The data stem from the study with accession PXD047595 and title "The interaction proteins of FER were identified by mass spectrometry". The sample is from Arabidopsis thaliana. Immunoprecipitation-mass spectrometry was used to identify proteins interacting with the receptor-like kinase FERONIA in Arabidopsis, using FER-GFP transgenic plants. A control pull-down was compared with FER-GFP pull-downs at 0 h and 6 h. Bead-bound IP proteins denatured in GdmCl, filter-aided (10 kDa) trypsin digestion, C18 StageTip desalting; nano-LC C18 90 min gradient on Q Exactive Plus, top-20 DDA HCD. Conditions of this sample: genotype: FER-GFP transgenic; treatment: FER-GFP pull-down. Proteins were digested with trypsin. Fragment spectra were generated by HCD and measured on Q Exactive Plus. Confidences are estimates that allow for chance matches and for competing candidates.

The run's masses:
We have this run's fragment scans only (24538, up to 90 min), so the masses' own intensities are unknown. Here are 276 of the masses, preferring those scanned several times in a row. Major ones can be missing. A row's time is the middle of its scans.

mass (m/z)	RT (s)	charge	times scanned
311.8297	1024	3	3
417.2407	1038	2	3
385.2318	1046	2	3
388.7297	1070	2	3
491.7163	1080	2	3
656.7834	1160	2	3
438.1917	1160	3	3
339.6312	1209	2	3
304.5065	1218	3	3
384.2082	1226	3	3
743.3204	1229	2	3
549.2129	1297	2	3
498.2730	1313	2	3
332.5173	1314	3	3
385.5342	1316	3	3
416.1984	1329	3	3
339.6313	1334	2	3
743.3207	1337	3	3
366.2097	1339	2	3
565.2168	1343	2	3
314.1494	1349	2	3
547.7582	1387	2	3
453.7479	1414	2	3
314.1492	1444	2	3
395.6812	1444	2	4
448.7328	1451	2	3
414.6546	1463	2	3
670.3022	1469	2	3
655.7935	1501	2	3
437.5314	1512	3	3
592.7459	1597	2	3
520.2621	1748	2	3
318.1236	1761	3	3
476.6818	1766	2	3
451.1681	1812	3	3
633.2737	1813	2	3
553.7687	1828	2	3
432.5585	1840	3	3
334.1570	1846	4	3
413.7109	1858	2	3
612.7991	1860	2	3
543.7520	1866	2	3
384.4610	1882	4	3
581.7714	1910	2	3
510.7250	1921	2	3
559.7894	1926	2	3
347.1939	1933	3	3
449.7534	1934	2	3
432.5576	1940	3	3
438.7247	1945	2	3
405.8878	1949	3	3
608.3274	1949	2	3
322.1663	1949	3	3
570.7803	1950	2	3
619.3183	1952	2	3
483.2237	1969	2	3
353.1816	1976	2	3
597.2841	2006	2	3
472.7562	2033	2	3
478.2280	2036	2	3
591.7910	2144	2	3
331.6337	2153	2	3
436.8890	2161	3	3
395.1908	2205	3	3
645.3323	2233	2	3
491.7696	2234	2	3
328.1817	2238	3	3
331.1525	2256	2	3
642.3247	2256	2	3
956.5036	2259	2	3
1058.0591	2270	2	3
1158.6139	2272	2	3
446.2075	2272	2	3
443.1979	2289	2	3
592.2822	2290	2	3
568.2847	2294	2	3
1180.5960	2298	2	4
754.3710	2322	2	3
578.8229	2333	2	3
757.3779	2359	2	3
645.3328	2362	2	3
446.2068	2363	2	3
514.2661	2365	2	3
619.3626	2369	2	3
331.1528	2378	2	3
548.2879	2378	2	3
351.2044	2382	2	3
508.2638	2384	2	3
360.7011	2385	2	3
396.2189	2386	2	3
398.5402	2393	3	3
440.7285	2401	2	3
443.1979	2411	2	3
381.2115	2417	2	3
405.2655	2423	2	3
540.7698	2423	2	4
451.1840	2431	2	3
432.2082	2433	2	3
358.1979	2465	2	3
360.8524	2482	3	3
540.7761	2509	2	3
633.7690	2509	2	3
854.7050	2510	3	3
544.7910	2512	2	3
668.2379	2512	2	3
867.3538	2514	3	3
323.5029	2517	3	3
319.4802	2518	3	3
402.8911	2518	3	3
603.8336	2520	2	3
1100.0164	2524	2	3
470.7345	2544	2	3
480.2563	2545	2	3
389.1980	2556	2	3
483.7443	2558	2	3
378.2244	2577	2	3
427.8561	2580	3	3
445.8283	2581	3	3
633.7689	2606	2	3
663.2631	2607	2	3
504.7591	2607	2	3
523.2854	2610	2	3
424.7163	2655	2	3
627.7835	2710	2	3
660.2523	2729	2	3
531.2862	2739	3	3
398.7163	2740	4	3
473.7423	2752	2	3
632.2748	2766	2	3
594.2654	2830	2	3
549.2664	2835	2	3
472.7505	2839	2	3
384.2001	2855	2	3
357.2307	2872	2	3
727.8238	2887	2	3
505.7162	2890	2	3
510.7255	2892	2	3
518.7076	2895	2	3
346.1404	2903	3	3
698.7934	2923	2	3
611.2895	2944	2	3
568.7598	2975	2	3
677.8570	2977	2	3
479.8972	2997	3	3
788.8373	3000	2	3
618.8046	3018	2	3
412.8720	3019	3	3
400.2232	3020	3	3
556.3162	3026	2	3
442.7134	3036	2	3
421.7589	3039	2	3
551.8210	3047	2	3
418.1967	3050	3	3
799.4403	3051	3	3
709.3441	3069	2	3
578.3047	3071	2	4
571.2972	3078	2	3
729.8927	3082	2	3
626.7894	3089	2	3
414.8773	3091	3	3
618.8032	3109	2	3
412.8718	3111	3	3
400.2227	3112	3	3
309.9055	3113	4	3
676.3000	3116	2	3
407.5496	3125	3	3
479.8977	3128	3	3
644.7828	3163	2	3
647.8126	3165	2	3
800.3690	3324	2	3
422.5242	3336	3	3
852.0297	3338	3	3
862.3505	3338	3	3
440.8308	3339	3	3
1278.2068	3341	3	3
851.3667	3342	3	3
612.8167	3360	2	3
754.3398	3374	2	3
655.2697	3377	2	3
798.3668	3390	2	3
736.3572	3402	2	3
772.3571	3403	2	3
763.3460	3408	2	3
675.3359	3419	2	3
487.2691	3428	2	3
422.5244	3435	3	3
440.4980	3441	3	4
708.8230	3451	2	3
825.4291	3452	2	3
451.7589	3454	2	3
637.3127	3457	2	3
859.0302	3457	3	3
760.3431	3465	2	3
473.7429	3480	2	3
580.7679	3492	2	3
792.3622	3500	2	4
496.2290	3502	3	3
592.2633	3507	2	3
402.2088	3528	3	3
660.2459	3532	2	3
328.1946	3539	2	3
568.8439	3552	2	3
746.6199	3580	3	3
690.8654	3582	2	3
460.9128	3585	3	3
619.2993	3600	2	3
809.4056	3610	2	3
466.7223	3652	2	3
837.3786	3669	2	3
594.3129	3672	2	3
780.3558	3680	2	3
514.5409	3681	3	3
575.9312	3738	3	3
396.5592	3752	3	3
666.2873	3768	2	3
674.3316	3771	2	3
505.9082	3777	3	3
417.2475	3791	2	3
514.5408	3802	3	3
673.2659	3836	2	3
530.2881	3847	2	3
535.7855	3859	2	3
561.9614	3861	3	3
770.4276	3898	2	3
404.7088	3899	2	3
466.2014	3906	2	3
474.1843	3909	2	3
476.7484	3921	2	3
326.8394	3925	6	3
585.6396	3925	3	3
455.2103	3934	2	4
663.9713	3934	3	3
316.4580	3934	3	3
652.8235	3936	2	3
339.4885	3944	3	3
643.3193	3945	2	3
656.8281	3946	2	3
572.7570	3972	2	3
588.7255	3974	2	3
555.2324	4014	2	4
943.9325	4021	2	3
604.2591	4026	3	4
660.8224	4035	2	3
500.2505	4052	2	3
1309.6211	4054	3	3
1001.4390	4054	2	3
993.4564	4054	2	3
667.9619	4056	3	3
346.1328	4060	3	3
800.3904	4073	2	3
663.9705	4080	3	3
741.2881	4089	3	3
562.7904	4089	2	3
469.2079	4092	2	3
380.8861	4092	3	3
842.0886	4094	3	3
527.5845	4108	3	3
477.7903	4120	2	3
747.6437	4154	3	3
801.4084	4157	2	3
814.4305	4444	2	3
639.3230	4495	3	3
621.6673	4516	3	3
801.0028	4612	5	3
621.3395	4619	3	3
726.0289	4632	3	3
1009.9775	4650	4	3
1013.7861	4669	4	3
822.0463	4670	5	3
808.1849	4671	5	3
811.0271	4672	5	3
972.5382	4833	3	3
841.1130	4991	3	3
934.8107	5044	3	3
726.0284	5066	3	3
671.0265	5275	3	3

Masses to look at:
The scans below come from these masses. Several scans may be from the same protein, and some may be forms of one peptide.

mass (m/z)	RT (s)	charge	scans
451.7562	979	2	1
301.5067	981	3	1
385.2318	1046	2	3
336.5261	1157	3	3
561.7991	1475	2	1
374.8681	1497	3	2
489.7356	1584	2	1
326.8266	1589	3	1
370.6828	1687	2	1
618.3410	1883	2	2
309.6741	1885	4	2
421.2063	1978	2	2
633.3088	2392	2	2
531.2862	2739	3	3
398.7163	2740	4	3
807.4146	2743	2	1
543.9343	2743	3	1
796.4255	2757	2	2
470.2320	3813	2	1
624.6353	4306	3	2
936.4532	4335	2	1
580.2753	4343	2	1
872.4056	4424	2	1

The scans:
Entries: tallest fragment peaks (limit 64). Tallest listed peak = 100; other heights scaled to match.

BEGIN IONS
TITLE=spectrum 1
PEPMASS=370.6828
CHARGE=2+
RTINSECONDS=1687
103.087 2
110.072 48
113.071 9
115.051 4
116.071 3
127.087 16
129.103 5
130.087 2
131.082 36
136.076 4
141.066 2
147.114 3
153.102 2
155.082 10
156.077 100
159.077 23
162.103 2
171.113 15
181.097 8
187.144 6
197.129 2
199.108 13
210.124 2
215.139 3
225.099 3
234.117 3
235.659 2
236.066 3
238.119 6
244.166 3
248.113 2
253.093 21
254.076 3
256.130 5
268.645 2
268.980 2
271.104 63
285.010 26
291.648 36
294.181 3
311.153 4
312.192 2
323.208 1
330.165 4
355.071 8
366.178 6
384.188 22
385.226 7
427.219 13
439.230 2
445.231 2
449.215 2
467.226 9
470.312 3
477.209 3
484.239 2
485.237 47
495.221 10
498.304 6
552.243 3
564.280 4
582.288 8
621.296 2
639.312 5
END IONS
Peptide: TGPTLDH, almost certain, 99%
Source protein: Receptor-like protein kinase FERONIA (FER, Q9SCZ4)
Assigned peaks: H immonium at 110.072 | int. GP-CO at 127.087 | a2 at 131.082 | b2-H2O at 141.066 | int. GP at 155.082 | y1 at 156.077 | b2 at 159.077 | int. PT-CO at 171.113 | int. PT-H2O at 181.097 | int. TL-CO at 187.144 | int. TL-H2O at 197.129 | int. PT at 199.108 | int. TL at 215.139 | y4-H2O²⁺ at 234.117 | b3-H2O at 238.119 | y2-H2O at 253.093 | b3 at 256.130 | y2 at 271.104 | y5²⁺ at 291.648 | int. PTL-H2O at 294.181 | y6-H2O²⁺ at 311.153 | int. PTL at 312.192 | int. TLD at 330.165 | y3-H2O at 366.178 | y3 at 384.188 | int. PTLD at 427.219 | y4-H2O at 467.226 | y4 at 485.237 | y5-H2O at 564.280 | y5 at 582.288 | y6-H2O at 621.296 | y6 at 639.312

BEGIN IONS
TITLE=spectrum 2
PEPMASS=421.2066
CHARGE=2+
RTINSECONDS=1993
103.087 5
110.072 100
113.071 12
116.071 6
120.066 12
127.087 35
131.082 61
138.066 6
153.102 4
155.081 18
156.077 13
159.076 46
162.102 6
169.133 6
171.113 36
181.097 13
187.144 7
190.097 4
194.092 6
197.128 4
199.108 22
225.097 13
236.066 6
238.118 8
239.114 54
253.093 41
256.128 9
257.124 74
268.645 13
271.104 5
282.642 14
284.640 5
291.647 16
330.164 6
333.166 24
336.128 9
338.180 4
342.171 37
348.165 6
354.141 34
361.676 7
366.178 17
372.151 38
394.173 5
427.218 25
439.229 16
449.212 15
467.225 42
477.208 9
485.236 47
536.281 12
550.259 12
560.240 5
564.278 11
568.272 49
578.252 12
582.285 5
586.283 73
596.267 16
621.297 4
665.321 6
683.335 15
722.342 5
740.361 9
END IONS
Compared with scan 1, this peptide measures about 101.05 Da heavier. Shared peaks include scan 1's b2 and b3. Moved by the same mass: that scan's y1 to 257.124 (y2 here), y2 to 372.151 (y3 here), y3 to 485.236 (y4 here), y4 to 586.283 (y5 here), y5 to 683.335 (y6 here).
Peptide: TGPTLDHT, almost certain, 99%
Source protein: Receptor-like protein kinase FERONIA (FER, Q9SCZ4)
Assigned peaks: H immonium at 110.072 | y1 at 120.066 | int. GP-CO at 127.087 | a2 at 131.082 | int. GP at 155.081 | b2 at 159.076 | int. PT-CO at 171.113 | int. PT-H2O at 181.097 | int. PT at 199.108 | int. DH-CO at 225.097 | b3-H2O at 238.118 | y2-H2O at 239.114 | int. DH at 253.093 | b3 at 256.128 | y2 at 257.124 | y5-H2O²⁺ at 284.640 | int. TLD at 330.164 | y6-H2O²⁺ at 333.166 | y6²⁺ at 342.171 | y3-H2O at 354.141 | b7²⁺ at 361.676 | int. LDH at 366.178 | y3 at 372.151 | int. PTLD at 427.218 | y4-H2O at 467.225 | y4 at 485.236 | int. PTLDH at 564.278 | y5-H2O at 568.272 | y5 at 586.283 | y6-H2O at 665.321 | y6 at 683.335 | b7 at 722.342 | y7 at 740.361

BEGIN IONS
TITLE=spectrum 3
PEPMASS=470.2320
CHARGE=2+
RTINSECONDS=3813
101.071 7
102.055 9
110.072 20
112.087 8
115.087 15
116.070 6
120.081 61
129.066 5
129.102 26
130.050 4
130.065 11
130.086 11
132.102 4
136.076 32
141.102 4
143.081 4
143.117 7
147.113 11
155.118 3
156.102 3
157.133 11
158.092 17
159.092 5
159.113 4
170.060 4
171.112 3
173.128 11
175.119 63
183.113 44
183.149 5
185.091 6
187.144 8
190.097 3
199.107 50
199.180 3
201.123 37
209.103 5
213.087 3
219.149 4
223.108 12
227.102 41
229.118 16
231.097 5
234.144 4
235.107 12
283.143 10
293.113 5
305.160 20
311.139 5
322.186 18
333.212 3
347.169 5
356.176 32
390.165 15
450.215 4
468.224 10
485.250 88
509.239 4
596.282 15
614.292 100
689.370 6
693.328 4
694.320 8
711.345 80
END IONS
Peptide: LDPEYFR, almost certain, 99%
Source protein: Receptor-like protein kinase FERONIA (FER, Q9SCZ4) (or a close relative)
Assigned peaks: E immonium at 102.055 | R-NH3 immonium at 112.087 | F immonium at 120.081 | Y immonium at 136.076 | y1-NH3 at 158.092 | y1 at 175.119 | int. DP-CO at 185.091 | int. PE-CO at 199.107 | a2 at 201.123 | int. DP at 213.087 | int. PE at 227.102 | b2 at 229.118 | int. YF-CO at 283.143 | int. EY at 293.113 | y2-NH3 at 305.160 | int. YF at 311.139 | y2 at 322.186 | y5-H2O²⁺ at 347.169 | y5²⁺ at 356.176 | int. PEY at 390.165 | y3-NH3 at 468.224 | y3 at 485.250 | y4-H2O at 596.282 | y4 at 614.292 | y5-H2O at 693.328 | y5-NH3 at 694.320 | y5 at 711.345

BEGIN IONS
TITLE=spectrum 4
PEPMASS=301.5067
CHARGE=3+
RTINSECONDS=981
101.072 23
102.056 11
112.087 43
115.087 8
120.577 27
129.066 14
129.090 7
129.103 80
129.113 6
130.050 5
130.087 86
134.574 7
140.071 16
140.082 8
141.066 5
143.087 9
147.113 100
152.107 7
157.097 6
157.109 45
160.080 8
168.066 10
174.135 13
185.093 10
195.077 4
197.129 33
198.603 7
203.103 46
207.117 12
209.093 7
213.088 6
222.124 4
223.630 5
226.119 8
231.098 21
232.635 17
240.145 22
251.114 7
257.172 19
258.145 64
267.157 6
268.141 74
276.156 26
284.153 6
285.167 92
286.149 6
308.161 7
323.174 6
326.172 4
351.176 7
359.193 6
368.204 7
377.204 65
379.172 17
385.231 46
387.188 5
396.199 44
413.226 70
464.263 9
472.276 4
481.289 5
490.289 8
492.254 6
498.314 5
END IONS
Peptide: RQQLTEK, almost certain, 99%
Source protein: Receptor-like protein kinase FERONIA (FER, Q9SCZ4) (or a close relative)
Assigned peaks: Q immonium at 101.072 | E immonium at 102.056 | R-NH3 immonium at 112.087 | y1-H2O at 129.103 | a1 at 129.113 | y1-NH3 at 130.087 | b2-NH3²⁺ at 134.574 | b2²⁺ at 143.087 | y1 at 147.113 | b3-NH3²⁺ at 198.603 | int. TE-CO at 203.103 | b3²⁺ at 207.117 | int. TE-H2O at 213.088 | int. TE at 231.098 | a2 at 257.172 | y2-H2O at 258.145 | b2-H2O at 267.157 | b2-NH3 at 268.141 | y2 at 276.156 | b2 at 285.167 | y3-H2O at 359.193 | y3 at 377.204 | a3 at 385.231 | b3-NH3 at 396.199 | b3 at 413.226 | y4-H2O at 472.276 | y4 at 490.289

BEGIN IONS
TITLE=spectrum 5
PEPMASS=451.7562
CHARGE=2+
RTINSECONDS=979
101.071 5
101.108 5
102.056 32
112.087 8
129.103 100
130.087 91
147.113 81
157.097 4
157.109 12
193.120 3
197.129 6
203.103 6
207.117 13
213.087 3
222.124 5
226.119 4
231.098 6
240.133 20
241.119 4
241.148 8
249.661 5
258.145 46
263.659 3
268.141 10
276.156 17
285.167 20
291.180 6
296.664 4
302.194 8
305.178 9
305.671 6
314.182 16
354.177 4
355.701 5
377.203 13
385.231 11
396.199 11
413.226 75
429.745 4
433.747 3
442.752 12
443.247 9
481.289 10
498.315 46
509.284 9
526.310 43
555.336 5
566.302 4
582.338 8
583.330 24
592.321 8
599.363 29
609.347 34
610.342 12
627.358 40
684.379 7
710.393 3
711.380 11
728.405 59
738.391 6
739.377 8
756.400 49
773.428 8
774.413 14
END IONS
The same neutral mass as scan 4, in a different charge state and at about the same time. Recurring here: scan 4's b2, b3, y1, y2 and y3.
Peptide: RQQLTEK, almost certain, 99%
Source protein: Receptor-like protein kinase FERONIA (FER, Q9SCZ4) (or a close relative)
Assigned peaks: Q immonium at 101.071 | K immonium at 101.108 | E immonium at 102.056 | R-NH3 immonium at 112.087 | y1-H2O at 129.103 | y1-NH3 at 130.087 | y1 at 147.113 | int. TE-CO at 203.103 | int. TE-H2O at 213.087 | int. TE at 231.098 | y2-H2O at 258.145 | b4²⁺ at 263.659 | b2-NH3 at 268.141 | y2 at 276.156 | b2 at 285.167 | b5-H2O²⁺ at 305.178 | b5-NH3²⁺ at 305.671 | b5²⁺ at 314.182 | y3 at 377.203 | a3 at 385.231 | b3-NH3 at 396.199 | b3 at 413.226 | precursor-H2O²⁺ at 442.752 | precursor-NH3²⁺ at 443.247 | a4 at 498.315 | b4-NH3 at 509.284 | b4 at 526.310 | a5 at 599.363 | b5-H2O at 609.347 | b5 at 627.358 | a6 at 728.405 | b6-H2O at 738.391 | b6-NH3 at 739.377 | b6 at 756.400

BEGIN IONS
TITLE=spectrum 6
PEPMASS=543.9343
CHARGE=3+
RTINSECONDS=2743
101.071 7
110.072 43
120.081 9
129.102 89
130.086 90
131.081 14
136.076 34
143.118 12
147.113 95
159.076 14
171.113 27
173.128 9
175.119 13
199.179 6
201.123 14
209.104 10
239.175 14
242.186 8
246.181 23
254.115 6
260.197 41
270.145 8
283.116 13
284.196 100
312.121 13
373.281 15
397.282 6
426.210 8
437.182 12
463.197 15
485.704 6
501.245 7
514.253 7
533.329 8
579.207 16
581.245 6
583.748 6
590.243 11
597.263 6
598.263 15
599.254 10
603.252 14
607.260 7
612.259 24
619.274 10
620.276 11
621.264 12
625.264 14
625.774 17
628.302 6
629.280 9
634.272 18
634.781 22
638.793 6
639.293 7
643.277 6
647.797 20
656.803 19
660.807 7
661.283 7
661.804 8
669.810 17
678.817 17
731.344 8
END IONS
Peptide: TGPTLDHTHVSTVVK and a calcium ion in place of two protons (+37.947 Da), position not fixed by the fragments, about even, 40%
Source protein: Receptor-like protein kinase FERONIA (FER, Q9SCZ4), if the peptide is right
Assigned peaks: H immonium at 110.072 | y1-H2O at 129.102 | y1-NH3 at 130.086 | a2 at 131.081 | y1 at 147.113 | b2 at 159.076 | y3²⁺ at 173.128 | y2 at 246.181 | y5 at 533.329 | b11-H2O²⁺ at 583.748 | y11-H2O²⁺ at 628.302 | b12-H2O²⁺ at 634.272 | b12²⁺ at 643.277

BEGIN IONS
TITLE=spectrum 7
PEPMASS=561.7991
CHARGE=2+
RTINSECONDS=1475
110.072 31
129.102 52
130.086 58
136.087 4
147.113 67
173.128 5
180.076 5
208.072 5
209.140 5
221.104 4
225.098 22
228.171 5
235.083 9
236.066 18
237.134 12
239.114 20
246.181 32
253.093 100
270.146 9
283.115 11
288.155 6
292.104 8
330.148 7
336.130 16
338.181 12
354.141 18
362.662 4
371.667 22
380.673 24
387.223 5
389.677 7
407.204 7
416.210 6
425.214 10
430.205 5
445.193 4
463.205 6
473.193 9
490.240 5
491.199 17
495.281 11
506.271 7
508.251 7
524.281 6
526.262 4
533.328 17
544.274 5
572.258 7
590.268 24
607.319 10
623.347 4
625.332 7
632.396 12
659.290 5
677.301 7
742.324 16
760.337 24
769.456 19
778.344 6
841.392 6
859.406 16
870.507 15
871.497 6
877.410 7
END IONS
Peptide: DHTHVSTVVK, almost certain, 99%
Source protein: Receptor-like protein kinase FERONIA (FER, Q9SCZ4)
Assigned peaks: H immonium at 110.072 | y1-H2O at 129.102 | y1-NH3 at 130.086 | y1 at 147.113 | int. HV-CO at 209.140 | int. HT-H2O at 221.104 | a2 at 225.098 | y2-H2O at 228.171 | b2-H2O at 235.083 | int. HV at 237.134 | int. HT at 239.114 | y2 at 246.181 | b2 at 253.093 | int. VST-H2O at 270.146 | int. VST at 288.155 | b6-H2O²⁺ at 330.148 | b3-H2O at 336.130 | int. THV at 338.181 | b3 at 354.141 | b7-H2O²⁺ at 380.673 | int. VSTV at 387.223 | b7²⁺ at 389.677 | int. THVS at 425.214 | b8-H2O²⁺ at 430.205 | a4 at 463.205 | b4-H2O at 473.193 | b4 at 491.199 | y9-H2O²⁺ at 495.281 | y5 at 533.328 | b5-H2O at 572.258 | b5 at 590.268 | y6 at 632.396 | b6-H2O at 659.290 | b6 at 677.301 | b7-H2O at 760.337 | y7 at 769.456 | b7 at 778.344 | b8-H2O at 859.406 | y8 at 870.507 | b8 at 877.410

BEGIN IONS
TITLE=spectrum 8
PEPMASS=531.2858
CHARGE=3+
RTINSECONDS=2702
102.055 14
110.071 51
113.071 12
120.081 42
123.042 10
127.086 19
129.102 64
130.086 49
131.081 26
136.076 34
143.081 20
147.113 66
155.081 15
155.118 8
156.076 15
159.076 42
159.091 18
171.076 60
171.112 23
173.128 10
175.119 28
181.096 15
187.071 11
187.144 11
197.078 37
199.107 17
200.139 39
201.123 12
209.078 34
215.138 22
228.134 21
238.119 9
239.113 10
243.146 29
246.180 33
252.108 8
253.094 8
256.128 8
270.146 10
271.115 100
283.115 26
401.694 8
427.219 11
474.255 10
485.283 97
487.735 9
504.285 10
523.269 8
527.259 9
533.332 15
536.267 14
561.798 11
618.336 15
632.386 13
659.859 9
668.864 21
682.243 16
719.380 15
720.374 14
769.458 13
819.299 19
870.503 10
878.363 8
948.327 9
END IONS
Relative to scan 7, the neutral mass is about 469.25 Da heavier. Shared peaks include that scan's y1, y2, y5, y7 and y8.
Peptide: TGPTLDHTHVSTVVK, almost certain, 99%
Source protein: Receptor-like protein kinase FERONIA (FER, Q9SCZ4)
Assigned peaks: H immonium at 110.071 | y1-H2O at 129.102 | y1-NH3 at 130.086 | a2 at 131.081 | y1 at 147.113 | b2 at 159.076 | y3²⁺ at 173.128 | y4-NH3²⁺ at 215.138 | a3 at 228.134 | b3-H2O at 238.119 | y2 at 246.180 | b3 at 256.128 | int. PTLD at 427.219 | y9²⁺ at 504.285 | y5 at 533.332 | y10²⁺ at 561.798 | y11²⁺ at 618.336 | y12-H2O²⁺ at 659.859 | y12²⁺ at 668.864 | y7 at 769.458 | y8 at 870.503

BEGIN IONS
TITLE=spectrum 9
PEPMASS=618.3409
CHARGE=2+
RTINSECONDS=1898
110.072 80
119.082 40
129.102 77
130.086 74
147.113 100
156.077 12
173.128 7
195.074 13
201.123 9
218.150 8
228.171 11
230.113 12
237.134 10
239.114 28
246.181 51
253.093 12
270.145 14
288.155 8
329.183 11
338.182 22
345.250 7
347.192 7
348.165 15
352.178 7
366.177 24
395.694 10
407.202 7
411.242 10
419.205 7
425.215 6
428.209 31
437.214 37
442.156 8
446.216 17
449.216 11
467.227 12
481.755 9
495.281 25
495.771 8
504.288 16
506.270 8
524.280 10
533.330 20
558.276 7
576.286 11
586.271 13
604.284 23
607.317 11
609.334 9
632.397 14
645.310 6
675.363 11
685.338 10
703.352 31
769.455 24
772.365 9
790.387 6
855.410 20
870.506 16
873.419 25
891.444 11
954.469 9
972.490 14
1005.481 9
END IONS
Against scan 7, the neutral mass is about 113.08 Da heavier. The peaks in common include scan 7's y1, y2, y5, y6, y7 and y8. Shifted by that mass: scan 7's b2 to 366.177 (b3 here), b3 to 467.227 (b4 here), b4 to 604.284 (b5 here), b5 to 703.352 (b6 here), b6 to 790.387 (b7 here).
Peptide: LDHTHVSTVVK, almost certain, 99%
Source protein: Receptor-like protein kinase FERONIA (FER, Q9SCZ4)
Assigned peaks: H immonium at 110.072 | y1-H2O at 129.102 | y1-NH3 at 130.086 | y1 at 147.113 | a2 at 201.123 | y2-H2O at 228.171 | int. HV at 237.134 | int. HT at 239.114 | y2 at 246.181 | int. DH at 253.093 | int. VST-H2O at 270.145 | int. VST at 288.155 | a3 at 338.182 | y3 at 345.250 | b3-H2O at 348.165 | b6²⁺ at 352.178 | b3 at 366.177 | b7²⁺ at 395.694 | int. THVS at 425.215 | b8-H2O²⁺ at 437.214 | b8²⁺ at 446.216 | b4-H2O at 449.216 | b4 at 467.227 | y9-H2O²⁺ at 495.281 | y9-NH3²⁺ at 495.771 | y9²⁺ at 504.288 | y5 at 533.330 | a5 at 576.286 | b5-H2O at 586.271 | b5 at 604.284 | precursor-H2O²⁺ at 609.334 | y6 at 632.397 | b6-H2O at 685.338 | b6 at 703.352 | y7 at 769.455 | b7-H2O at 772.365 | b7 at 790.387 | y8 at 870.506 | b8-H2O at 873.419 | b8 at 891.444 | b9-H2O at 972.490

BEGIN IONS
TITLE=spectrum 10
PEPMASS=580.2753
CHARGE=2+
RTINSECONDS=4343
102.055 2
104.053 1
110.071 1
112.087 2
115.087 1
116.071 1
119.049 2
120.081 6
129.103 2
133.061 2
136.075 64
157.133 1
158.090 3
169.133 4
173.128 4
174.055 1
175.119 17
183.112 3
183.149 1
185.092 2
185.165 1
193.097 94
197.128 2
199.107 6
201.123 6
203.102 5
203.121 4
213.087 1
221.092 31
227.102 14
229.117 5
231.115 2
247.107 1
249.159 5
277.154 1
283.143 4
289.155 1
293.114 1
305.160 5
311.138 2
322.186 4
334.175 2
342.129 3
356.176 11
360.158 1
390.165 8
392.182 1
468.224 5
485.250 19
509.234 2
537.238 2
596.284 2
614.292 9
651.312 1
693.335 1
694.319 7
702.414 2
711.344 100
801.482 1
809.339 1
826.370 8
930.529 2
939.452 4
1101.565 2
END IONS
Relative to scan 3, the neutral mass is about 220.09 Da heavier. Recurring here: that scan's y1, y2, y3, y4, y5 and y5²⁺.
Peptide: GYLDPEYFR, almost certain, 99%
Source protein: Receptor-like protein kinase FERONIA (FER, Q9SCZ4) (or a close relative)
Assigned peaks: E immonium at 102.055 | R-NH3 immonium at 112.087 | F immonium at 120.081 | Y immonium at 136.075 | y1-NH3 at 158.090 | y1 at 175.119 | int. DP-CO at 185.092 | a2 at 193.097 | int. PE-CO at 199.107 | int. LD-CO at 201.123 | int. DP at 213.087 | b2 at 221.092 | int. PE at 227.102 | int. LD at 229.117 | int. YL-CO at 249.159 | int. YL at 277.154 | int. YF-CO at 283.143 | int. EY at 293.114 | y2-NH3 at 305.160 | int. YF at 311.138 | y2 at 322.186 | b3 at 334.175 | int. DPE at 342.129 | y5²⁺ at 356.176 | int. PEY at 390.165 | int. YLD at 392.182 | y3-NH3 at 468.224 | y3 at 485.250 | y4-H2O at 596.284 | y4 at 614.292 | y5-H2O at 693.335 | y5-NH3 at 694.319 | y5 at 711.344 | y6-NH3 at 809.339 | y6 at 826.370 | y7 at 939.452

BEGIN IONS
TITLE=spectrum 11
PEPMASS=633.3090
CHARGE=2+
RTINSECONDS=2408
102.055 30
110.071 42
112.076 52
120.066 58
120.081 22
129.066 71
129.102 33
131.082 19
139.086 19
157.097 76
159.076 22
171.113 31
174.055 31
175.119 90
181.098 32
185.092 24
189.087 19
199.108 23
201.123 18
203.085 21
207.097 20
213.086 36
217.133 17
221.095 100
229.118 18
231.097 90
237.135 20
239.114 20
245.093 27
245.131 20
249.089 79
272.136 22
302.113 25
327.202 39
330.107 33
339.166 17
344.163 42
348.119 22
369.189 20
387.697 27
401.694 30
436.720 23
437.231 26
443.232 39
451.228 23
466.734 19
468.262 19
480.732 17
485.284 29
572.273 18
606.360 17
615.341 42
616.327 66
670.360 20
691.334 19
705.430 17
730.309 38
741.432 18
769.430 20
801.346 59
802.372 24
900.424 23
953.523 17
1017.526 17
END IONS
Against scan 8, this peptide measures about 326.23 Da lighter. Shared peaks include scan 8's b2. Shifted by that mass: that scan's y5 to 207.097 (y2 here), y7 to 443.232 (y4 here).
Peptide: TGPTLDHTHVST, about even, 60%
Source protein: Receptor-like protein kinase FERONIA (FER, Q9SCZ4), if the peptide is right
Assigned peaks: y1-H2O at 102.055 | H immonium at 110.071 | y1 at 120.066 | a2 at 131.082 | b2 at 159.076 | y2-H2O at 189.087 | y2 at 207.097 | b4-H2O at 339.166 | y4 at 443.232 | b9²⁺ at 480.732

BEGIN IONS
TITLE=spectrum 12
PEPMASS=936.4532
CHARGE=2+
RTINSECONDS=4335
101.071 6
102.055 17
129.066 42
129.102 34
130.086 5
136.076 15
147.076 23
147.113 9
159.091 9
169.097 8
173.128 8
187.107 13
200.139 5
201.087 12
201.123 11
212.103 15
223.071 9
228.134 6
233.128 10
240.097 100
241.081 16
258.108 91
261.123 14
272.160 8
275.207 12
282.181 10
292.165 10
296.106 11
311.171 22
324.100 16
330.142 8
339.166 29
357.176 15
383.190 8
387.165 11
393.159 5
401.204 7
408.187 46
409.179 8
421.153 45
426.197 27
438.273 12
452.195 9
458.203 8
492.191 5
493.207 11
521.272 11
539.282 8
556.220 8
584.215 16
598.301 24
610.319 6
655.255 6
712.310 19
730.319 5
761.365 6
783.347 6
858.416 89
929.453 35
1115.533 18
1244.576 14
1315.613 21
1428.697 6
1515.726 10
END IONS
Peptide: EQVSLAEWAPYC[Carbamidomethyl]YKK, almost certain, 99%
Source protein: Receptor-like protein kinase FERONIA (FER, Q9SCZ4)
Assigned peaks: Q immonium at 101.071 | a1 at 102.055 | y1-H2O at 129.102 | y1-NH3 at 130.086 | Y immonium at 136.076 | y1 at 147.113 | W immonium at 159.091 | int. AP at 169.097 | int. SL-CO at 173.128 | int. VS at 187.107 | int. QV-CO at 200.139 | int. AE at 201.087 | int. SL at 201.123 | int. QV at 228.134 | int. PY-CO at 233.128 | b2-H2O at 240.097 | b2-NH3 at 241.081 | b2 at 258.108 | int. PY at 261.123 | int. SLA at 272.160 | y2 at 275.207 | int. YK at 292.165 | int. YC[Carbamidomethyl]-CO at 296.106 | int. YC[Carbamidomethyl] at 324.100 | b3-H2O at 339.166 | b3 at 357.176 | int. AEW at 387.165 | int. SLAE at 401.204 | int. PYC[Carbamidomethyl] at 421.153 | b4-H2O at 426.197 | y3 at 438.273 | int. C[Carbamidomethyl]YK at 452.195 | int. AEWA at 458.203 | int. APYC[Carbamidomethyl] at 492.191 | b5-H2O at 539.282 | int. PYC[Carbamidomethyl]Y at 584.215 | y4 at 598.301 | b6-H2O at 610.319 | int. PYC[Carbamidomethyl]YK at 712.310 | y5 at 761.365 | y6 at 858.416 | y7 at 929.453 | y8 at 1115.533 | y9 at 1244.576 | y10 at 1315.613 | y11 at 1428.697 | y12 at 1515.726

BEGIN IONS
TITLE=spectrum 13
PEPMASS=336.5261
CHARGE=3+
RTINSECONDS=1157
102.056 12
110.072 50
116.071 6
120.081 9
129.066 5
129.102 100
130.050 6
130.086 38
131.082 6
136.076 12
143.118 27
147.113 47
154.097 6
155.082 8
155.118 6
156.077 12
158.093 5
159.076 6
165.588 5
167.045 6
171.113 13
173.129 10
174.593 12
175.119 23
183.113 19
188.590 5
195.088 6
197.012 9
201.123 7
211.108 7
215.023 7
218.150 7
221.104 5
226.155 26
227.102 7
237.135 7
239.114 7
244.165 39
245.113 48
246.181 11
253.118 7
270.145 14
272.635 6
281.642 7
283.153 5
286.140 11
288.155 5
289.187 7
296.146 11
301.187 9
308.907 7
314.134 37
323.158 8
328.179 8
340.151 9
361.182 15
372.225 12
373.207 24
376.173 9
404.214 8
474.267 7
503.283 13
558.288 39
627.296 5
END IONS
Compared with scan 7, this peptide measures about 115.03 Da lighter. The peaks in common include scan 7's y1 and y2. Shifted by that mass: that scan's b3 to 239.114 (b2 here), b4 to 376.173 (b3 here).
Peptide: HTHVSTVVK, almost certain, 98%
Source protein: Receptor-like protein kinase FERONIA (FER, Q9SCZ4)
Assigned peaks: H immonium at 110.072 | y1-H2O at 129.102 | y1-NH3 at 130.086 | y1 at 147.113 | y3²⁺ at 173.129 | b3²⁺ at 188.590 | b2-H2O at 221.104 | b2 at 239.114 | y2 at 246.181 | int. VST-H2O at 270.145 | b5-H2O²⁺ at 272.635 | b5²⁺ at 281.642 | int. VST at 288.155 | b6-H2O²⁺ at 323.158 | b3 at 376.173

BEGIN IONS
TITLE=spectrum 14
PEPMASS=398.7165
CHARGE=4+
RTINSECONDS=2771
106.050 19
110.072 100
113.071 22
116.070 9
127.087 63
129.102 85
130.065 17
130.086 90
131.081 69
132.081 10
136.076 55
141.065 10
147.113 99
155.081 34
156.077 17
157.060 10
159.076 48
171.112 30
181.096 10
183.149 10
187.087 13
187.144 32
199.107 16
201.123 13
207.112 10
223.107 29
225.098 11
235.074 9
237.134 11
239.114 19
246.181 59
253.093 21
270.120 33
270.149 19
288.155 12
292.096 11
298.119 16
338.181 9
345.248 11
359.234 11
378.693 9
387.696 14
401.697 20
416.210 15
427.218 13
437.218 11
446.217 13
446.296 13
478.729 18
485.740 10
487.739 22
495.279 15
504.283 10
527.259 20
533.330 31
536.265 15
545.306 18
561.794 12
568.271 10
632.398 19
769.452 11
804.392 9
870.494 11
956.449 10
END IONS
The same neutral mass as scan 8, at another charge. Recurring here: scan 8's b2, y1, y2, y5, y7, y8, y9²⁺ and y10²⁺.
Peptide: TGPTLDHTHVSTVVK, almost certain, 99%
Source protein: Receptor-like protein kinase FERONIA (FER, Q9SCZ4)
Assigned peaks: H immonium at 110.072 | int. GP-CO at 127.087 | y1-H2O at 129.102 | y1-NH3 at 130.086 | a2 at 131.081 | b2-H2O at 141.065 | y1 at 147.113 | int. GP at 155.081 | b2 at 159.076 | int. PT-CO at 171.112 | int. PT-H2O at 181.096 | int. PT at 199.107 | int. TV at 201.123 | int. DH-CO at 225.098 | int. HV at 237.134 | int. HT at 239.114 | y2 at 246.181 | int. DH at 253.093 | int. VST at 288.155 | int. THV at 338.181 | y3 at 345.248 | int. PTLD at 427.218 | y4 at 446.296 | y9-H2O²⁺ at 495.279 | y9²⁺ at 504.283 | y5 at 533.330 | y10²⁺ at 561.794 | y6 at 632.398 | y7 at 769.452 | y8 at 870.494

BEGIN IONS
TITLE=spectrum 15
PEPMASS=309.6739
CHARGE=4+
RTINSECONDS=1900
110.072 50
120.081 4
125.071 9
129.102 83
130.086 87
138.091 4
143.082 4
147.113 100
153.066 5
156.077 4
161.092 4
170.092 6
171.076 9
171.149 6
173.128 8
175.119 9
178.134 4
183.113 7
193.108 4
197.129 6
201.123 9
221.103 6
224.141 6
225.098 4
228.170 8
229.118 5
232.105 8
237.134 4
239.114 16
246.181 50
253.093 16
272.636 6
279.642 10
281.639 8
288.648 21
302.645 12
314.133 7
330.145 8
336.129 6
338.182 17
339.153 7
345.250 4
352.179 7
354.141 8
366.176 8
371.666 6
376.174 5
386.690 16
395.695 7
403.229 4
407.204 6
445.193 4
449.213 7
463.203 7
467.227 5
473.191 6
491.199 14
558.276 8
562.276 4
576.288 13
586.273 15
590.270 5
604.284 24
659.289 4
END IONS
Same neutral mass as scan 9, in a different charge state and at about the same time. Recurring here: scan 9's b3, b4, b5, b6²⁺, b7²⁺, y1, y2 and y3.
Peptide: LDHTHVSTVVK, almost certain, 99%
Source protein: Receptor-like protein kinase FERONIA (FER, Q9SCZ4)
Assigned peaks: H immonium at 110.072 | y1-H2O at 129.102 | y1-NH3 at 130.086 | y1 at 147.113 | y3²⁺ at 173.128 | a2 at 201.123 | int. HT-H2O at 221.103 | int. DH-CO at 225.098 | y2-H2O at 228.170 | b2 at 229.118 | int. HV at 237.134 | int. HT at 239.114 | y2 at 246.181 | int. DH at 253.093 | b5²⁺ at 302.645 | int. DHT-H2O at 336.129 | a3 at 338.182 | y3 at 345.250 | b6²⁺ at 352.179 | int. DHT at 354.141 | b3 at 366.176 | int. HTH at 376.174 | b7-H2O²⁺ at 386.690 | b7²⁺ at 395.695 | b4-H2O at 449.213 | b4 at 467.227 | int. DHTH at 491.199 | a5 at 576.288 | b5-H2O at 586.273 | b5 at 604.284

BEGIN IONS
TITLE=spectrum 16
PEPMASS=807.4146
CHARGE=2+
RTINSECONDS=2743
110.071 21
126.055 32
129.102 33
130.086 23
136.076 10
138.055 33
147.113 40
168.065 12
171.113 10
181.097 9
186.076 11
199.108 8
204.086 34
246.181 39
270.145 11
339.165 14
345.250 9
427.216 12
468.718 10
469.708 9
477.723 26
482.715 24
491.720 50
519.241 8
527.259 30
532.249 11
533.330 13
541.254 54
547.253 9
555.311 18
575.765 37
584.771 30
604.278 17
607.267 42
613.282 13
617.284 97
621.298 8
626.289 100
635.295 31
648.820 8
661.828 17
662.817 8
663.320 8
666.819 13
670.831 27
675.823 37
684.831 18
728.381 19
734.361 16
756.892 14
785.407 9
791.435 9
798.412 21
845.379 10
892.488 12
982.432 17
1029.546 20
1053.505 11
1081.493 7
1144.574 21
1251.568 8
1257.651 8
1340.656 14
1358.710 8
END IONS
Relative to scan 14, the neutral mass is about 21.98 Da heavier. Shared peaks include that scan's y1, y2, y3 and y5.
Peptide: TGPTLDHTHVSTVVK with a sodium ion in place of a proton (+21.982 Da) (unlocalised), highly likely, 90%
Source protein: Receptor-like protein kinase FERONIA (FER, Q9SCZ4)
Assigned peaks: H immonium at 110.071 | y1-H2O at 129.102 | y1-NH3 at 130.086 | y1 at 147.113 | int. PT-CO at 171.113 | int. PT-H2O at 181.097 | int. PT at 199.108 | y2 at 246.181 | b4-H2O at 339.165 | y3 at 345.250 | b9-H2O²⁺ at 482.715 | b9²⁺ at 491.720 | b10-H2O²⁺ at 532.249 | y5 at 533.330 | b10²⁺ at 541.254 | b11-H2O²⁺ at 575.765 | b11²⁺ at 584.771 | b6 at 607.267 | b12-H2O²⁺ at 626.289 | b12²⁺ at 635.295 | b13-H2O²⁺ at 675.823 | b13²⁺ at 684.831 | y13²⁺ at 728.381 | b14²⁺ at 734.361 | y14²⁺ at 756.892 | precursor-H2O²⁺ at 798.412 | b8 at 845.379 | b9 at 982.432 | a10 at 1053.505 | b10 at 1081.493 | y10 at 1144.574 | b12-H2O at 1251.568 | y11 at 1257.651 | y12 at 1358.710

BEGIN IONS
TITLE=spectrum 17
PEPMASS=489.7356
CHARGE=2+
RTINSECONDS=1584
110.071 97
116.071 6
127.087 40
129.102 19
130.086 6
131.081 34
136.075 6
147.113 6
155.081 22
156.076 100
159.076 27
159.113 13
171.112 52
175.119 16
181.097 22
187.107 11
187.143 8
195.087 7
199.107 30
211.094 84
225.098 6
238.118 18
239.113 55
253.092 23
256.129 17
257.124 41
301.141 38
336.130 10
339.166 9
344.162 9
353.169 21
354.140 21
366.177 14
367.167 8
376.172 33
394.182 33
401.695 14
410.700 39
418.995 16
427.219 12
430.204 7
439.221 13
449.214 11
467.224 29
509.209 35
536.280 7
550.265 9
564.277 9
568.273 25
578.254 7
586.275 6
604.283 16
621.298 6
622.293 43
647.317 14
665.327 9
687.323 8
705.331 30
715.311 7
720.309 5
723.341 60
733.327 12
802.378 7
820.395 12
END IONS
Against scan 2, the neutral mass is about 137.06 Da heavier. Shared peaks include scan 2's b2 and b3. Shifted by that mass: that scan's y1 to 257.124 (y2 here), y2 to 394.182 (y3 here), y3 to 509.209 (y4 here), y4 to 622.293 (y5 here), y5 to 723.341 (y6 here).
Peptide: TGPTLDHTH, almost certain, 99%
Source protein: Receptor-like protein kinase FERONIA (FER, Q9SCZ4)
Assigned peaks: H immonium at 110.071 | int. GP-CO at 127.087 | a2 at 131.081 | int. GP at 155.081 | y1 at 156.076 | b2 at 159.076 | int. PT-CO at 171.112 | int. PT-H2O at 181.097 | int. PT at 199.107 | int. DH-CO at 225.098 | b3-H2O at 238.118 | y2-H2O at 239.113 | int. DH at 253.092 | b3 at 256.129 | y2 at 257.124 | int. DHT-H2O at 336.130 | b4-H2O at 339.166 | y6-H2O²⁺ at 353.169 | int. DHT at 354.140 | int. LDH at 366.177 | y3-H2O at 376.172 | y3 at 394.182 | y7-H2O²⁺ at 401.695 | y7²⁺ at 410.700 | int. PTLD at 427.219 | y8-H2O²⁺ at 430.204 | int. TLDH at 467.224 | y4 at 509.209 | int. PTLDH at 564.277 | y5-H2O at 604.283 | y5 at 622.293 | int. PTLDHT at 665.327 | y6-H2O at 705.331 | y6 at 723.341 | y7-H2O at 802.378 | y7 at 820.395

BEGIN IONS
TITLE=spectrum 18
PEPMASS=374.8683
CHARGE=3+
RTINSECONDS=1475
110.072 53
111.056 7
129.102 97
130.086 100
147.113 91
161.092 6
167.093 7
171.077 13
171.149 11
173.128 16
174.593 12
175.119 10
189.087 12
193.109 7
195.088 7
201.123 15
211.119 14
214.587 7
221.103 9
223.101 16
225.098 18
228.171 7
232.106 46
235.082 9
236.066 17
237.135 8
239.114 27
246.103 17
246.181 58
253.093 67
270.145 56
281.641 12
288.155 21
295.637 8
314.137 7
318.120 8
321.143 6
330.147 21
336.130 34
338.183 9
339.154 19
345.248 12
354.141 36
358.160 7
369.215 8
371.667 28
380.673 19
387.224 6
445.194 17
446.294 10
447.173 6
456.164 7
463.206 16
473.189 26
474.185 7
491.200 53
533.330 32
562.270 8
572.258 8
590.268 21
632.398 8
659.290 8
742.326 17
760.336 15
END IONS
The same neutral mass as scan 7, at another charge and at about the same time. The peaks in common include scan 7's b2, b3, b4, b5, y1, y2, y5 and y6.
Peptide: DHTHVSTVVK, almost certain, 99%
Source protein: Receptor-like protein kinase FERONIA (FER, Q9SCZ4)
Assigned peaks: H immonium at 110.072 | y1-H2O at 129.102 | y1-NH3 at 130.086 | y1 at 147.113 | int. ST-CO at 161.092 | int. ST-H2O at 171.077 | y3²⁺ at 173.128 | int. ST at 189.087 | int. TV at 201.123 | int. HT-CO at 211.119 | int. HT-H2O at 221.103 | a2 at 225.098 | y2-H2O at 228.171 | b2-H2O at 235.082 | int. HV at 237.135 | int. HT at 239.114 | b4²⁺ at 246.103 | y2 at 246.181 | b2 at 253.093 | int. VST-H2O at 270.145 | int. VST at 288.155 | b5²⁺ at 295.637 | b6-H2O²⁺ at 330.147 | b3-H2O at 336.130 | int. THV at 338.183 | b6²⁺ at 339.154 | y3 at 345.248 | b3 at 354.141 | b7-H2O²⁺ at 380.673 | int. VSTV at 387.224 | y4 at 446.294 | a4 at 463.206 | b4-H2O at 473.189 | b4 at 491.200 | y5 at 533.330 | a5 at 562.270 | b5-H2O at 572.258 | b5 at 590.268 | y6 at 632.398 | b6-H2O at 659.290 | b7-H2O at 760.336

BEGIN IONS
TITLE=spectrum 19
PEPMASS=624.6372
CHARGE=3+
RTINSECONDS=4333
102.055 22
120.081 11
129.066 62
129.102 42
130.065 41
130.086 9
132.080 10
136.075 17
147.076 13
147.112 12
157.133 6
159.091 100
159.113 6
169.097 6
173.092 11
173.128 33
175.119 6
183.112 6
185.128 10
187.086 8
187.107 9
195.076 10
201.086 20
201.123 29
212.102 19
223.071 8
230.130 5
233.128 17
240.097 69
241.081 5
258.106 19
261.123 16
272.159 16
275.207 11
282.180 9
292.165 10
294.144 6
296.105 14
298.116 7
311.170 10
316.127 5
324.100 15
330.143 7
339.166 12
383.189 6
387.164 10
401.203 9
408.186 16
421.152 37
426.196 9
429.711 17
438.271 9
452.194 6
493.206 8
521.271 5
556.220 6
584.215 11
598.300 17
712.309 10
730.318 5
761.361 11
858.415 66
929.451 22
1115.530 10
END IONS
The same neutral mass as scan 12, in a different charge state and at about the same time. Recurring here: scan 12's y1, y2, y3, y4, y5, y6, y7 and y8.
Peptide: EQVSLAEWAPYC[Carbamidomethyl]YKK, almost certain, 99%
Source protein: Receptor-like protein kinase FERONIA (FER, Q9SCZ4)
Assigned peaks: a1 at 102.055 | y1-H2O at 129.102 | y1-NH3 at 130.086 | Y immonium at 136.075 | y1 at 147.112 | int. LA-CO at 157.133 | W immonium at 159.091 | int. VS-CO at 159.113 | int. AP at 169.097 | int. AE-CO at 173.092 | int. SL-CO at 173.128 | int. SL-H2O at 183.112 | int. LA at 185.128 | int. VS at 187.107 | int. AE at 201.086 | int. SL at 201.123 | int. PY-CO at 233.128 | b2-H2O at 240.097 | b2-NH3 at 241.081 | b2 at 258.106 | int. PY at 261.123 | int. SLA at 272.159 | y2 at 275.207 | int. YK at 292.165 | int. YC[Carbamidomethyl]-CO at 296.105 | int. EW-H2O at 298.116 | int. EW at 316.127 | int. YC[Carbamidomethyl] at 324.100 | b3-H2O at 339.166 | int. AEW at 387.164 | int. SLAE at 401.203 | int. PYC[Carbamidomethyl] at 421.152 | b4-H2O at 426.196 | y6²⁺ at 429.711 | y3 at 438.271 | int. C[Carbamidomethyl]YK at 452.194 | int. PYC[Carbamidomethyl]Y at 584.215 | y4 at 598.300 | int. PYC[Carbamidomethyl]YK at 712.309 | y5 at 761.361 | y6 at 858.415 | y7 at 929.451 | y8 at 1115.530

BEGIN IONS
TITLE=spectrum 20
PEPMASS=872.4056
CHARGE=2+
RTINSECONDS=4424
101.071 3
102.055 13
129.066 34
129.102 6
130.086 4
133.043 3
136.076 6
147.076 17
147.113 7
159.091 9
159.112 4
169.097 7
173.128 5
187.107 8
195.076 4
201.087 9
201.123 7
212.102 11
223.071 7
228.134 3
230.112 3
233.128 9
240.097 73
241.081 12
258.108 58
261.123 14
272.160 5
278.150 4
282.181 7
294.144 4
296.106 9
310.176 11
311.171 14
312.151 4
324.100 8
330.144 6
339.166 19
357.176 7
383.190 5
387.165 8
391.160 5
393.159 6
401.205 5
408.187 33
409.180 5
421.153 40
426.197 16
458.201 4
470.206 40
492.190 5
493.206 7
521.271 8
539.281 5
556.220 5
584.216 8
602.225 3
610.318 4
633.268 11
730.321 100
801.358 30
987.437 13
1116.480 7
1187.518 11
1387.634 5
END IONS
Compared with scan 19, this peptide measures about 128.09 Da lighter. The peaks in common include that scan's b2 and y1. Shifted by that mass: that scan's y3 to 310.176 (y2 here), y4 to 470.206 (y3 here), y5 to 633.268 (y4 here), y6 to 730.321 (y5 here), y7 to 801.358 (y6 here).
Peptide: EQVSLAEWAPYC[Carbamidomethyl]YK, almost certain, 99%
Source protein: Receptor-like protein kinase FERONIA (FER, Q9SCZ4)
Assigned peaks: Q immonium at 101.071 | a1 at 102.055 | y1-H2O at 129.102 | y1-NH3 at 130.086 | C(cam) immonium at 133.043 | Y immonium at 136.076 | y1 at 147.113 | W immonium at 159.091 | int. VS-CO at 159.112 | int. AP at 169.097 | int. SL-CO at 173.128 | int. VS at 187.107 | int. AE at 201.087 | int. SL at 201.123 | int. QV at 228.134 | a2 at 230.112 | int. PY-CO at 233.128 | b2-H2O at 240.097 | b2-NH3 at 241.081 | b2 at 258.108 | int. PY at 261.123 | int. SLA at 272.160 | int. YC[Carbamidomethyl]-CO at 296.106 | y2 at 310.176 | int. YC[Carbamidomethyl] at 324.100 | b3-H2O at 339.166 | b3 at 357.176 | int. AEW at 387.165 | int. SLAE at 401.205 | int. PYC[Carbamidomethyl] at 421.153 | b4-H2O at 426.197 | int. AEWA at 458.201 | y3 at 470.206 | int. APYC[Carbamidomethyl] at 492.190 | b5-H2O at 539.281 | int. PYC[Carbamidomethyl]Y at 584.216 | b6-H2O at 610.318 | y4 at 633.268 | y5 at 730.321 | y6 at 801.358 | y7 at 987.437 | y8 at 1116.480 | y9 at 1187.518 | y11 at 1387.634

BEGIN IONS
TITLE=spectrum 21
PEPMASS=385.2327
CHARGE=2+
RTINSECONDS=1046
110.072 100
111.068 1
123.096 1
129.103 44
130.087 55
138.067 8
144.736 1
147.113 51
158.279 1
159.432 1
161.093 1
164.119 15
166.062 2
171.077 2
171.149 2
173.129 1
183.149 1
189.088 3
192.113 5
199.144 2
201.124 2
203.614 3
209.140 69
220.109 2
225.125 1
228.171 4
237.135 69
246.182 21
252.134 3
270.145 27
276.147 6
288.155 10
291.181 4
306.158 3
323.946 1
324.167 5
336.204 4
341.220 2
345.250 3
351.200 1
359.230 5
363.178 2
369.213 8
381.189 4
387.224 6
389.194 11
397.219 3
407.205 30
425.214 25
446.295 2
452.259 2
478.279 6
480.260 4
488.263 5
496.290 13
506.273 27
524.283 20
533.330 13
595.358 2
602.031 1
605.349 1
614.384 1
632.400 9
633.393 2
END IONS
Compared with scan 18, this peptide measures about 353.13 Da lighter. Shared peaks include that scan's y1, y2, y3, y4, y5 and y6. Moved by the same mass: that scan's b5 to 237.135 (b2 here).
Peptide: HVSTVVK, almost certain, 99%
Source protein: Receptor-like protein kinase FERONIA (FER, Q9SCZ4) (or a close relative)
Assigned peaks: H immonium at 110.072 | y1-H2O at 129.103 | y1-NH3 at 130.087 | y1 at 147.113 | int. ST-CO at 161.093 | int. ST-H2O at 171.077 | int. VV-CO at 171.149 | int. TV-CO at 173.129 | int. ST at 189.088 | int. VV at 199.144 | int. TV at 201.124 | a2 at 209.140 | y2-H2O at 228.171 | b2 at 237.135 | y2 at 246.182 | int. VST-H2O at 270.145 | int. VST at 288.155 | b3-H2O at 306.158 | b3 at 324.167 | y3 at 345.250 | int. VSTV at 387.224 | a4 at 397.219 | b4-H2O at 407.205 | b4 at 425.214 | y4 at 446.295 | a5 at 496.290 | b5-H2O at 506.273 | b5 at 524.283 | y5 at 533.330 | y6-H2O at 614.384 | y6 at 632.400

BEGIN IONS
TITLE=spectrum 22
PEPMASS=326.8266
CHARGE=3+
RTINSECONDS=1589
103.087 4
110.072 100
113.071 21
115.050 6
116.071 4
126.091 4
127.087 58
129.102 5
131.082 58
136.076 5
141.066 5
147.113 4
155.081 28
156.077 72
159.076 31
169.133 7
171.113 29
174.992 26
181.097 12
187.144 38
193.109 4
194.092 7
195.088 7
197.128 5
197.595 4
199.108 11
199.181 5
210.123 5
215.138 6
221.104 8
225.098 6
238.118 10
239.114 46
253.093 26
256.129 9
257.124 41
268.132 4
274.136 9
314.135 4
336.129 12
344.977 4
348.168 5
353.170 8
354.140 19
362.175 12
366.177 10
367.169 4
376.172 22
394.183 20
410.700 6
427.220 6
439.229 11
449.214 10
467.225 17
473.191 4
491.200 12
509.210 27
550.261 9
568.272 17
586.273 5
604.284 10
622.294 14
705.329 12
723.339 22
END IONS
Same neutral mass as scan 17, in a different charge state and at about the same time. Recurring here: that scan's b3, y1, y2, y3, y4, y5, y6 and y7²⁺.
Peptide: TGPTLDHTH, almost certain, 99%
Source protein: Receptor-like protein kinase FERONIA (FER, Q9SCZ4)
Assigned peaks: H immonium at 110.072 | int. GP-CO at 127.087 | a2 at 131.082 | b2-H2O at 141.066 | int. GP at 155.081 | y1 at 156.077 | b2 at 159.076 | int. PT-CO at 171.113 | int. PT-H2O at 181.097 | int. TL-CO at 187.144 | int. TL-H2O at 197.128 | y3²⁺ at 197.595 | int. PT at 199.108 | int. TL at 215.138 | int. DH-CO at 225.098 | b3-H2O at 238.118 | y2-H2O at 239.114 | int. DH at 253.093 | b3 at 256.129 | y2 at 257.124 | y7³⁺ at 274.136 | int. DHT-H2O at 336.129 | y6-H2O²⁺ at 353.170 | int. DHT at 354.140 | y6²⁺ at 362.175 | int. LDH at 366.177 | y3-H2O at 376.172 | y3 at 394.183 | y7²⁺ at 410.700 | int. PTLD at 427.220 | int. TLDH at 467.225 | y4-H2O at 491.200 | y4 at 509.210 | y5-H2O at 604.284 | y5 at 622.294 | y6-H2O at 705.329 | y6 at 723.339

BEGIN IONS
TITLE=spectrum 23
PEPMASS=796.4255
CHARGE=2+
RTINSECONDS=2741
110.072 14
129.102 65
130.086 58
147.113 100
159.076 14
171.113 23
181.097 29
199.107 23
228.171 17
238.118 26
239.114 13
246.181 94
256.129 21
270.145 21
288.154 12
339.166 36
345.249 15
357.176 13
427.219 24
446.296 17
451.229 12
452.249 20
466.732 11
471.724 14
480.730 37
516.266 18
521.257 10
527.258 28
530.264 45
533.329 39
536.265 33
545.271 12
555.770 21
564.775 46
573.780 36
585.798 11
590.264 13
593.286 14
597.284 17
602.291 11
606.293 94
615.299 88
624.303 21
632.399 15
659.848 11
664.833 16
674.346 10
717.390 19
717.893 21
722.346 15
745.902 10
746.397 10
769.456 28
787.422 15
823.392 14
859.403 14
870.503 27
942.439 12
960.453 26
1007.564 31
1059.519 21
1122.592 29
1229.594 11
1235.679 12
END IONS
The same neutral mass as scan 14, at another charge. Shared peaks include that scan's y1, y2, y3, y4, y5, y6, y7 and y8.
Peptide: TGPTLDHTHVSTVVK, almost certain, 99%
Source protein: Receptor-like protein kinase FERONIA (FER, Q9SCZ4)
Assigned peaks: H immonium at 110.072 | y1-H2O at 129.102 | y1-NH3 at 130.086 | y1 at 147.113 | b2 at 159.076 | int. PT-CO at 171.113 | int. PT-H2O at 181.097 | int. PT at 199.107 | y2-H2O at 228.171 | b3-H2O at 238.118 | int. HT at 239.114 | y2 at 246.181 | b3 at 256.129 | int. VST-H2O at 270.145 | int. VST at 288.154 | b4-H2O at 339.166 | y3 at 345.249 | b4 at 357.176 | int. PTLD at 427.219 | y4 at 446.296 | b5-H2O at 452.249 | b9-H2O²⁺ at 471.724 | b9²⁺ at 480.730 | b10-H2O²⁺ at 521.257 | b10²⁺ at 530.264 | y5 at 533.329 | b11-H2O²⁺ at 564.775 | b11²⁺ at 573.780 | b12-H2O²⁺ at 615.299 | b12²⁺ at 624.303 | y6 at 632.399 | b13-H2O²⁺ at 664.833 | y13²⁺ at 717.390 | y13²⁺ 13C at 717.893 | b7 at 722.346 | y14²⁺ at 745.902 | y14²⁺ 13C at 746.397 | y7 at 769.456 | precursor-H2O²⁺ at 787.422 | b8 at 823.392 | y8 at 870.503 | b9-H2O at 942.439 | b9 at 960.453 | y9 at 1007.564 | b10 at 1059.519 | y10 at 1122.592 | b12-H2O at 1229.594 | y11 at 1235.679

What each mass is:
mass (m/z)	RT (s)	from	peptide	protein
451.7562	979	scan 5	RQQLTEK	FER (or a close relative)
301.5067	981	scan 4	RQQLTEK	FER (or a close relative)
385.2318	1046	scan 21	HVSTVVK	FER (or a close relative)
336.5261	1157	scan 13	HTHVSTVVK	FER
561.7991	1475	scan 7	DHTHVSTVVK	FER
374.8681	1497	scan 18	DHTHVSTVVK	FER
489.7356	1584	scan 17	TGPTLDHTH	FER
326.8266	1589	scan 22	TGPTLDHTH	FER
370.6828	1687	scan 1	TGPTLDH	FER
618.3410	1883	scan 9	LDHTHVSTVVK	FER
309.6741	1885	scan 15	LDHTHVSTVVK	FER
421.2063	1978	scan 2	TGPTLDHT	FER
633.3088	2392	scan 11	TGPTLDHTHVST (uncertain)	FER, if the peptide is right
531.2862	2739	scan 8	TGPTLDHTHVSTVVK	FER
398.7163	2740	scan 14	TGPTLDHTHVSTVVK	FER
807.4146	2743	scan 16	TGPTLDHTHVSTVVK + a sodium ion in place of a proton (+21.982 Da) (site open)	FER
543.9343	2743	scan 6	TGPTLDHTHVSTVVK + a calcium ion in place of two protons (+37.947 Da) (site open) (only a guess)	FER, if the peptide is right
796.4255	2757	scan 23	TGPTLDHTHVSTVVK	FER
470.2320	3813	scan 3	LDPEYFR	FER (or a close relative)
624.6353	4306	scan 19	EQVSLAEWAPYC[Carbamidomethyl]YKK	FER
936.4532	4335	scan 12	EQVSLAEWAPYC[Carbamidomethyl]YKK	FER
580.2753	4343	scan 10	GYLDPEYFR	FER (or a close relative)
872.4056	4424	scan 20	EQVSLAEWAPYC[Carbamidomethyl]YK	FER

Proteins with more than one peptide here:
- Scans 1, 2, 3, 4, 5, 7, 8, 9, 10, 12, 13, 14, 15, 16, 17, 18, 19, 20, 21, 22 and 23: 13 peptides of Receptor-like protein kinase FERONIA (FER, Q9SCZ4). These scans cover residues 685-699, 703-718 and 745-759 of its 895 residues. 4 of the peptides could also come from a close relative. Scans 6 and 11 may belong here too.